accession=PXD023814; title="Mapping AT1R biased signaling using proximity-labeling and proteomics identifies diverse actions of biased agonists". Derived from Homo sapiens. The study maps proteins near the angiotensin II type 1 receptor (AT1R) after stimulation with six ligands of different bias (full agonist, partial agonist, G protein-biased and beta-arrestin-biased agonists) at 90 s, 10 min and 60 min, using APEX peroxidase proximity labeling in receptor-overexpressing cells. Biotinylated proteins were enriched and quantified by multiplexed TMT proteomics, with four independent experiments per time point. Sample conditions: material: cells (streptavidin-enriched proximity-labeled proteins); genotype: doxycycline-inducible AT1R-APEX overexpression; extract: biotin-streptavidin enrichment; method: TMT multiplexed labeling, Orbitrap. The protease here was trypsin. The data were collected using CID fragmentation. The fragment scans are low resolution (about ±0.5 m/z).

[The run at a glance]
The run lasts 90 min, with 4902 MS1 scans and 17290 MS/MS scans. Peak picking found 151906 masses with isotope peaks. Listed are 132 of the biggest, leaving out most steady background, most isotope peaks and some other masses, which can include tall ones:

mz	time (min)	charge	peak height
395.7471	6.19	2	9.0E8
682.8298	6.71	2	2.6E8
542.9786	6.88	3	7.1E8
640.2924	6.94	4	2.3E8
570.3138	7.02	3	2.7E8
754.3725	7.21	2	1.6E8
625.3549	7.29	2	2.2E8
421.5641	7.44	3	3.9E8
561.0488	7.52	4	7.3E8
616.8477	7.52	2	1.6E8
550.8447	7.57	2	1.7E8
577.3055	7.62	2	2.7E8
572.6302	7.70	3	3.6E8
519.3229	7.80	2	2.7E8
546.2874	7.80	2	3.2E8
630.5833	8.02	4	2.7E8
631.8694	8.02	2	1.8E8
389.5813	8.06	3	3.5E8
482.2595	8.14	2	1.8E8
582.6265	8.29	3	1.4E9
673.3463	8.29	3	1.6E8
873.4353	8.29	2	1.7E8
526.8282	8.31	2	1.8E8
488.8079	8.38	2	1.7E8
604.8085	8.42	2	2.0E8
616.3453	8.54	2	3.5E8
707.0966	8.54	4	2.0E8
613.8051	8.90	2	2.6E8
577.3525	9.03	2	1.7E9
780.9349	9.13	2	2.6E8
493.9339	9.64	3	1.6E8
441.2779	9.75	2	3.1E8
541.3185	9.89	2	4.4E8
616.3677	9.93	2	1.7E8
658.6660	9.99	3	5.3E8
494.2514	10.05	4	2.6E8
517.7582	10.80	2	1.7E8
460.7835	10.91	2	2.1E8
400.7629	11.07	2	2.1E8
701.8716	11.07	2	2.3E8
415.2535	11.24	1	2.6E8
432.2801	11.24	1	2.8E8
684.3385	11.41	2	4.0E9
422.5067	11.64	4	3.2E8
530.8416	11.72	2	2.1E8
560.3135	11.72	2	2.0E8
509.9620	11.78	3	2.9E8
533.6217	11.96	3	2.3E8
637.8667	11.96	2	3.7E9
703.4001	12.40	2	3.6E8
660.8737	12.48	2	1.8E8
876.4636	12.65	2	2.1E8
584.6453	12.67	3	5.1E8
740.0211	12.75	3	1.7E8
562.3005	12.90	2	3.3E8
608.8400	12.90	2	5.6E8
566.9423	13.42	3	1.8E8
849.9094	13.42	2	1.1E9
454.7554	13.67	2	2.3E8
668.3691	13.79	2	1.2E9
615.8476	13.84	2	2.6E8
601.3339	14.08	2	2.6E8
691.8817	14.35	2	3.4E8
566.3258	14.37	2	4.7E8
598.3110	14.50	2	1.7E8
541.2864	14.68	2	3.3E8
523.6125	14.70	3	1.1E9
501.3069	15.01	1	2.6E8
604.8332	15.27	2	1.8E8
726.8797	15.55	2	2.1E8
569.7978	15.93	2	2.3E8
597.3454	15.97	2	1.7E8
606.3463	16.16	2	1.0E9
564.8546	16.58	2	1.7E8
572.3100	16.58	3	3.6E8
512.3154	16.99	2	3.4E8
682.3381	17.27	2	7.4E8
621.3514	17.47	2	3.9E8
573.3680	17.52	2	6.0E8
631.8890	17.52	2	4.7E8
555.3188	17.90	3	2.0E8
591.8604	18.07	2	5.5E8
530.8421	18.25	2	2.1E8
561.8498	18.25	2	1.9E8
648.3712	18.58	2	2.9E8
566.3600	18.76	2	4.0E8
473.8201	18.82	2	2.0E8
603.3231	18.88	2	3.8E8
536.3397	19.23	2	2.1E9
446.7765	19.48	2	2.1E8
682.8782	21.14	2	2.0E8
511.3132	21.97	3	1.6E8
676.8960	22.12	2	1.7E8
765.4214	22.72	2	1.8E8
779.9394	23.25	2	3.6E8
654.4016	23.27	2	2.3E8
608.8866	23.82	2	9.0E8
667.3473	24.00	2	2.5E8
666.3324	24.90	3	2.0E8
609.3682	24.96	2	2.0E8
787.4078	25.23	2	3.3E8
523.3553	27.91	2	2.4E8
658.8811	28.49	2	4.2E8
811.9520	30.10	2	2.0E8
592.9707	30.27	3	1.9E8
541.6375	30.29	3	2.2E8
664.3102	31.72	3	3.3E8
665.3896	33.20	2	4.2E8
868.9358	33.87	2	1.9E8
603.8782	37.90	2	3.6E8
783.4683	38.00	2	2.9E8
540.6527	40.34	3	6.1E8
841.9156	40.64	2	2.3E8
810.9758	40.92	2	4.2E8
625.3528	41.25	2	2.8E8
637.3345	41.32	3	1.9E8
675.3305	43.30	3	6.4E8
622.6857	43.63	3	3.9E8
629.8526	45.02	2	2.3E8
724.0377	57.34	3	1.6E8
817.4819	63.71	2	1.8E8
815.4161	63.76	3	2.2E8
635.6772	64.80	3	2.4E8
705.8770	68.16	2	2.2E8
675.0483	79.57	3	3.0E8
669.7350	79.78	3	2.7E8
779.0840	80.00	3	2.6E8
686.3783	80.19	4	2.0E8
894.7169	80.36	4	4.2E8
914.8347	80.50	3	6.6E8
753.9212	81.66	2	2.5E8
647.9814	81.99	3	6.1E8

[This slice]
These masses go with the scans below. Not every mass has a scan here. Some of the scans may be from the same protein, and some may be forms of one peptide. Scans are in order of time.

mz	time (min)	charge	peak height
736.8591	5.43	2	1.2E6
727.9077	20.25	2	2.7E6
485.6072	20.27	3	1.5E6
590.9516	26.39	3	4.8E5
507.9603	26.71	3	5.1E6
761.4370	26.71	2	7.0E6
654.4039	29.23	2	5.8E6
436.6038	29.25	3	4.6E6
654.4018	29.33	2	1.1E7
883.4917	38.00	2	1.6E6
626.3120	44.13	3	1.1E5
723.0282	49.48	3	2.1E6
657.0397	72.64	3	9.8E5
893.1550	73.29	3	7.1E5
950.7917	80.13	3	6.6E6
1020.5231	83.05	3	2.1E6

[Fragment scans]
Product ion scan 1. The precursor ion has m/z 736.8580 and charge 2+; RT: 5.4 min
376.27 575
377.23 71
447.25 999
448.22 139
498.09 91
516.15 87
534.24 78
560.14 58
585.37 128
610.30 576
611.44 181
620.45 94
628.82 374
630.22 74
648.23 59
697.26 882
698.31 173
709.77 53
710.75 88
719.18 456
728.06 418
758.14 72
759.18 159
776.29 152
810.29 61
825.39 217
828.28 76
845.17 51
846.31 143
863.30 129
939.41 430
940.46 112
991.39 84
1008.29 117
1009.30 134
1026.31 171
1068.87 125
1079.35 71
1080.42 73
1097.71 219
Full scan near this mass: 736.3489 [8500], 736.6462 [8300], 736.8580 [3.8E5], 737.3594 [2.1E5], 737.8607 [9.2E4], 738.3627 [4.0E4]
Best match: SESTENQSYAK(tmt) 99%
Fragment matches:
  376.27 y1
  447.25 y2
  448.22 y2+i
  516.15 b5-H2O
  534.24 b5
  585.37 y8(2+)
  610.30 y3
  611.44 y3+i
  628.82 y9(2+)
  630.22 b6-H2O
  648.23 b6
  697.26 y4
  698.31 y4+i
  728.06 p-H2O(2+)
  758.14 b7-H2O
  759.18 b7-NH3
  776.29 b7
  825.39 y5
  845.17 b8-H2O
  846.31 b8-NH3
  863.30 b8
  939.41 y6
  940.46 y6+i
  1008.29 b9-H2O
  1009.30 b9-NH3
  1026.31 b9
  1079.35 b10-H2O
  1080.42 b10-NH3

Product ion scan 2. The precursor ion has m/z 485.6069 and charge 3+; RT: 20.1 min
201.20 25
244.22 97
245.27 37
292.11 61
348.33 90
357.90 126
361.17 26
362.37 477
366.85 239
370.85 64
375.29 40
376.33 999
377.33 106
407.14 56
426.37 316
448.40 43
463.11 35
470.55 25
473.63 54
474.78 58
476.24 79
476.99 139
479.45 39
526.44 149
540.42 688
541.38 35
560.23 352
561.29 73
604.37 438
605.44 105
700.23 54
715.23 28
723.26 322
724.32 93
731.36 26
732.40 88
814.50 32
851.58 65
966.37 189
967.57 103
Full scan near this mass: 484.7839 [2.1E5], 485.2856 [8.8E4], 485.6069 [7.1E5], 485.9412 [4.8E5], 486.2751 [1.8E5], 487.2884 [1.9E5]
Best match: (tmt)-MQAYQDIK(tmt) 99%
Fragment matches:
  357.90 y4-H2O(2+)
  361.17 b1
  362.37 b4(2+)
  366.85 y4(2+)
  376.33 y1
  377.33 y1+i
  426.37 b5(2+)
  448.40 y5(2+)
  540.42 b7(2+)
  560.23 b3
  561.29 b3+i
  604.37 y3
  605.44 y3+i
  723.26 b4
  724.32 b4+i
  732.40 y4
  966.37 b6

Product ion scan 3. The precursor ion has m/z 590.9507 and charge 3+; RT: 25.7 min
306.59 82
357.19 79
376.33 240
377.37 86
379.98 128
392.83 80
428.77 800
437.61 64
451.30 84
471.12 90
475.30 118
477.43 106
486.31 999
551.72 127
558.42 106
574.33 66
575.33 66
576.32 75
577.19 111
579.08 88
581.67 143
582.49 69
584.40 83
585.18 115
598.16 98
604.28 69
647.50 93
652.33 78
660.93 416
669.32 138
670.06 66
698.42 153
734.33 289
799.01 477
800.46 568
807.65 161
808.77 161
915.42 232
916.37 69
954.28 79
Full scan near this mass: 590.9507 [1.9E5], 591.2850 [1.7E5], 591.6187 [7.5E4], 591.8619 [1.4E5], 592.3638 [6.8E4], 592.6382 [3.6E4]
Best match: (tmt)-RPEEDDMAFFER 99%
Fragment matches:
  306.59 b3(2+)
  428.77 b5(2+)
  451.30 y3
  477.43 b6-H2O(2+)
  486.31 b6(2+)
  551.72 b7(2+)
  584.40 a3
  585.18 p-H2O(3+)
  598.16 y4
  660.93 b9(2+)
  669.32 y5
  734.33 b10(2+)
  799.01 b11(2+)
  800.46 y6
  915.42 y7
  916.37 y7+i

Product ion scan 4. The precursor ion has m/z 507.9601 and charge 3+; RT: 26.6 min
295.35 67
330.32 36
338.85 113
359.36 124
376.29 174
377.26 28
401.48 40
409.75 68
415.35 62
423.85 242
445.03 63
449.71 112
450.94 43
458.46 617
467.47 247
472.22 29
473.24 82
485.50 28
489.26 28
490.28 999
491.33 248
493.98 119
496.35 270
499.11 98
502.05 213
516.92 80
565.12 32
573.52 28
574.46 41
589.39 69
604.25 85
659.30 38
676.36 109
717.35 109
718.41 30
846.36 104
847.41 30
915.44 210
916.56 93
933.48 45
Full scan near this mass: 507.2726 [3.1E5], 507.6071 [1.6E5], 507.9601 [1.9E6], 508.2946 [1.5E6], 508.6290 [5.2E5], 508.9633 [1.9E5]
Best match: (tmt)-YPNLESVNK(tmt) 99%
Fragment matches:
  295.35 y3(2+)
  338.85 y4(2+)
  359.36 b4(2+)
  376.29 y1
  377.26 y1+i
  423.85 b5(2+)
  458.46 b6-H2O(2+)
  467.47 b6(2+)
  473.24 y2-NH3 or b2-NH3
  490.28 y2 or b2
  502.05 p-H2O(3+)
  516.92 y7(2+) or b7(2+)
  589.39 y3
  604.25 b3
  659.30 y4-NH3
  676.36 y4
  717.35 b4
  718.41 b4+i
  846.36 b5
  847.41 b5+i
  915.44 b6-H2O
  916.56 b6-H2O+i
  933.48 b6

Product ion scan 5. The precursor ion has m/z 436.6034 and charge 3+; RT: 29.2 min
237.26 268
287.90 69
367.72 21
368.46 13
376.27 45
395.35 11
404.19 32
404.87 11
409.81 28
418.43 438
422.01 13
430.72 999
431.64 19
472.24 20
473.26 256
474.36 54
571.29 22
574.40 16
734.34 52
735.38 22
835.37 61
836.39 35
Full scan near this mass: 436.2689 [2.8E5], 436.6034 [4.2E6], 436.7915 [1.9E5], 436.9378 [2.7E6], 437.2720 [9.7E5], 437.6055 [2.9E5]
Best match: (tmt)-LEVYTPK(tmt) 99%
Fragment matches:
  237.26 y2(2+)
  287.90 y3(2+)
  367.72 b4(2+)
  376.27 y1
  418.43 b5(2+)
  430.72 p-H2O(3+)
  472.24 b2
  473.26 y2
  571.29 b3
  734.34 b4
  735.38 b4+i
  835.37 b5

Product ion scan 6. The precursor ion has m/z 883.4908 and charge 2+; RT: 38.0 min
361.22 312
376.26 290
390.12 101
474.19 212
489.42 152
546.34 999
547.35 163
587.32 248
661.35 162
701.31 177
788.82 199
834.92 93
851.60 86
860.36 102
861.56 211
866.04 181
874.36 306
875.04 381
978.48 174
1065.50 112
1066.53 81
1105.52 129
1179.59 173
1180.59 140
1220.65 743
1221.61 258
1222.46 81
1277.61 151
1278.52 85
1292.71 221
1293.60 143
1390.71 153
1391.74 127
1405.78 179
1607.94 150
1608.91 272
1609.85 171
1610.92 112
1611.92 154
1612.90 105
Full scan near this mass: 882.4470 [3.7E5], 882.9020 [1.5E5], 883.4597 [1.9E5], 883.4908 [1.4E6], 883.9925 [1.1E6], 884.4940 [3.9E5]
Best match: (tmt)-MILNSSTEDGIK(tmt) 99%
Fragment matches:
  361.22 b1
  376.26 y1
  474.19 b2
  489.42 y2
  546.34 y3
  547.35 y3+i
  587.32 b3
  661.35 y4
  701.31 b4
  874.36 p-H2O(2+)
  978.48 y7
  1065.50 y8
  1066.53 y8+i
  1105.52 b8
  1179.59 y9
  1180.59 y9+i
  1220.65 b9
  1221.61 b9+i
  1277.61 b10
  1278.52 b10+i
  1292.71 y10
  1293.60 y10+i
  1390.71 b11
  1391.74 b11+i
  1405.78 y11

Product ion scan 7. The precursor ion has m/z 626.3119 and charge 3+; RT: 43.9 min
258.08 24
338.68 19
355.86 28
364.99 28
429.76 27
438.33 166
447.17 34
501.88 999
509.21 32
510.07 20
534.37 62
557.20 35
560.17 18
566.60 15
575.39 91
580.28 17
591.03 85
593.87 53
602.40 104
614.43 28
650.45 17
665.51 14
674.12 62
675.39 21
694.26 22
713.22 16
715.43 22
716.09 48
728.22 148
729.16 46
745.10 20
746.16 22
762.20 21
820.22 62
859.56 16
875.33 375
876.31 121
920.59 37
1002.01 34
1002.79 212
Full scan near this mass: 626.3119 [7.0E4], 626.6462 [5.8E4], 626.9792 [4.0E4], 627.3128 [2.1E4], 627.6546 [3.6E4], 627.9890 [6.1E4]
Best match: (tmt)-NSPSLFPC(cam)APLC(cam)ER 90%
Fragment matches:
  438.33 b6(2+)
  501.88 y8(2+)
  575.39 y9(2+)
  602.40 b9(2+)
  674.12 y5
  675.39 y11(2+)
  728.22 b5
  729.16 b5+i
  745.10 y6
  875.33 b6
  876.31 b6+i

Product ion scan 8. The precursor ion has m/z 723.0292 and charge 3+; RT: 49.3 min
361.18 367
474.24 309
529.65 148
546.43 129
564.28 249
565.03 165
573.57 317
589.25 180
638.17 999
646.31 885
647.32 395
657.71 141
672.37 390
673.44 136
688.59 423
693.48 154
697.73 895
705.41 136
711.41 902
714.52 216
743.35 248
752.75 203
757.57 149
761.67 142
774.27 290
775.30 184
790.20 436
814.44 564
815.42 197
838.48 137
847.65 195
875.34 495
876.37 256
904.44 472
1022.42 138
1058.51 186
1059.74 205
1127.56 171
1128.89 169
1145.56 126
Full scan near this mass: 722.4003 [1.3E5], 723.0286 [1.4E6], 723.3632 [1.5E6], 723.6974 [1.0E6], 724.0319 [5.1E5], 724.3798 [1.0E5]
Best match: (tmt)-IDTIAADESFTQGDLGER 99%
Fragment matches:
  361.18 y3
  474.24 y4
  546.43 y10-H2O(2+)
  564.28 b9-H2O(2+)
  573.57 b9(2+)
  589.25 y5
  646.31 y6
  647.32 y6+i
  672.37 b4
  673.44 b4+i
  688.59 b11-H2O(2+)
  697.73 b11(2+)
  743.35 b5
  761.67 b12(2+)
  774.27 y7
  775.30 y7+i
  790.20 b13(2+)
  814.44 b6
  815.42 b6+i
  838.48 b14-H2O(2+)
  847.65 b14(2+)
  875.34 y8
  876.37 y8+i
  904.44 b15(2+)
  1022.42 y9
  1058.51 b8
  1127.56 b9-H2O
  1145.56 b9

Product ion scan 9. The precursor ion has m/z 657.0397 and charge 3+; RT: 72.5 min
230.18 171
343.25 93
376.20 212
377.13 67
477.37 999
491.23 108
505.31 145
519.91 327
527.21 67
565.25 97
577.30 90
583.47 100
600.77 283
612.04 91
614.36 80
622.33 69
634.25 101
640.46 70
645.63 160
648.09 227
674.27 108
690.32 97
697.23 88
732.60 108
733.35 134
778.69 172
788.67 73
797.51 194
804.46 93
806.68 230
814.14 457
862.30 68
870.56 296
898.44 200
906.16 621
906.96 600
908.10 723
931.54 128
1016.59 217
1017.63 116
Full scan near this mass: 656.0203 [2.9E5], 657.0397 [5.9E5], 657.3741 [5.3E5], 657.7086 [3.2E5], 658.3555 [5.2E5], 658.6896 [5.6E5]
Best match: (tmt)-LAYINPDLALEEK(tmt) with a sodium ion in place of a proton (+21.982 Da); the site is not settled 90%
Fragment matches:
  343.25 b1
  376.20 y1
  377.13 y1+i
  477.37 y6(2+)
  505.31 y2
  565.25 b8(2+)
  577.30 b3
  583.47 y8(2+)
  600.77 b9(2+)
  640.46 y9(2+)
  690.32 b4
  697.23 y10(2+)
  733.35 b11(2+)
  778.69 y11(2+)
  788.67 b12-H2O(2+)
  797.51 b12(2+)
  804.46 b5
  814.14 y12(2+)
  1016.59 b7
  1017.63 b7+i

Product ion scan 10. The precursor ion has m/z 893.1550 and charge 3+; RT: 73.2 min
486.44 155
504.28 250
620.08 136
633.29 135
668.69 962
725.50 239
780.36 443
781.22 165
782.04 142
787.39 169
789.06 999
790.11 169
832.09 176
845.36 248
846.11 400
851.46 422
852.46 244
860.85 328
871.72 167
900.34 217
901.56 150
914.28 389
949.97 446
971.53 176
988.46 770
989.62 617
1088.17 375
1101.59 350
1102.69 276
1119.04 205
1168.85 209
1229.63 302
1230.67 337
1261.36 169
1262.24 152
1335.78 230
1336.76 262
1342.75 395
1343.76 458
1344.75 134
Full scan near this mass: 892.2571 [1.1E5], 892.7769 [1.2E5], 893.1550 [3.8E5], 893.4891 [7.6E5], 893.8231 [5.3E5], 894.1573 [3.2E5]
Best match: (tmt)-LVNAC(cam)LAEELPHIHAFEQK(tmt) 99%
Fragment matches:
  486.44 b7(2+) or y2-H2O
  504.28 y2
  620.08 y8(2+)
  633.29 y3
  668.69 y9(2+)
  780.36 y4
  781.22 y4+i
  787.39 b5
  789.06 b12(2+)
  851.46 y5
  852.46 y5+i
  900.34 b6
  914.28 b14(2+)
  949.97 b15(2+)
  971.53 b7
  988.46 y6
  989.62 y6+i
  1101.59 y7
  1102.69 y7+i
  1119.04 y17(2+)
  1229.63 b9
  1335.78 y9
  1342.75 b10

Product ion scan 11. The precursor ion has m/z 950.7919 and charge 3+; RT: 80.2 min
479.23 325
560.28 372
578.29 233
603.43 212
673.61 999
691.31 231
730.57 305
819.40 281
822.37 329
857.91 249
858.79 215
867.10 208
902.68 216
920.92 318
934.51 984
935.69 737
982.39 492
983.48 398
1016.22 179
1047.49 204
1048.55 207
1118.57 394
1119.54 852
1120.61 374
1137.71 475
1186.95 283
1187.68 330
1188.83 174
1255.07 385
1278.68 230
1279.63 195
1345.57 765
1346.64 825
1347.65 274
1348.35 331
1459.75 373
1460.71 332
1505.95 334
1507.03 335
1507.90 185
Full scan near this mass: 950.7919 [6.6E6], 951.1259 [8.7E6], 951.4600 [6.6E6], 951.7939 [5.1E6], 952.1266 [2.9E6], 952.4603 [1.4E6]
Best match: (tmt)-ILFTDDIAC(cam)INPEHC(cam)MLVC(cam)GSR 99%
Fragment matches:
  479.23 y4
  578.29 y5
  603.43 b3
  673.61 y11(2+)
  691.31 y6
  730.57 y12(2+)
  819.40 b5
  822.37 y7
  867.10 y14(2+)
  902.68 y15(2+)
  934.51 b6
  935.69 b6+i
  982.39 y8
  1016.22 y17(2+)
  1047.49 b7
  1118.57 b8
  1119.54 y9
  1120.61 y9+i
  1186.95 b18(2+)
  1278.68 b9
  1279.63 b9+i
  1345.57 y11
  1459.75 y12
  1460.71 y12+i

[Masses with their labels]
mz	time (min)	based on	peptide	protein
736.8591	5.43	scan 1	SESTENQSYAK(tmt)	ERBIN
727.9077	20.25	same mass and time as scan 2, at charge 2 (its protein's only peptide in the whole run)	(tmt)-MQAYQDIK(tmt)	GPM6B (rests on one peptide)
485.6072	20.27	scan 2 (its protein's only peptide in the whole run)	(tmt)-MQAYQDIK(tmt)	GPM6B (rests on one peptide)
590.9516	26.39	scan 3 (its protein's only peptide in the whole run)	(tmt)-RPEEDDMAFFER	FAM221A (rests on one peptide)
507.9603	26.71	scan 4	(tmt)-YPNLESVNK(tmt)	ERBIN
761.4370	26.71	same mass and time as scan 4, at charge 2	(tmt)-YPNLESVNK(tmt)	ERBIN
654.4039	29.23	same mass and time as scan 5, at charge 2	(tmt)-LEVYTPK(tmt)	MPZL1
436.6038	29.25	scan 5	(tmt)-LEVYTPK(tmt)	MPZL1
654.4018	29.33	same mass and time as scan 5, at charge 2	(tmt)-LEVYTPK(tmt)	MPZL1
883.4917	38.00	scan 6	(tmt)-MILNSSTEDGIK(tmt)	AGTR1
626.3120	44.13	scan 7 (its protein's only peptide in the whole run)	(tmt)-NSPSLFPC(cam)APLC(cam)ER	ERRFI1 (rests on one peptide)
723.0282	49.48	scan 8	(tmt)-IDTIAADESFTQGDLGER	EPHA7 (or a close relative)
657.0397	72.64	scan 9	(tmt)-LAYINPDLALEEK(tmt) with a sodium ion in place of a proton (+21.982 Da) (unlocalised)	STIP1
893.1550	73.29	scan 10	(tmt)-LVNAC(cam)LAEELPHIHAFEQK(tmt)	BOLA2
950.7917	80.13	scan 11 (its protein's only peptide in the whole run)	(tmt)-ILFTDDIAC(cam)INPEHC(cam)MLVC(cam)GSR	SLC5A3 (rests on one peptide)
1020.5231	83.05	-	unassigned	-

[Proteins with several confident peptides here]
- Scans 1 and 4: 2 peptides of Erbin (ERBIN, Q96RT1). These scans cover residues 813-821 and 1013-1023 of its 1412 residues.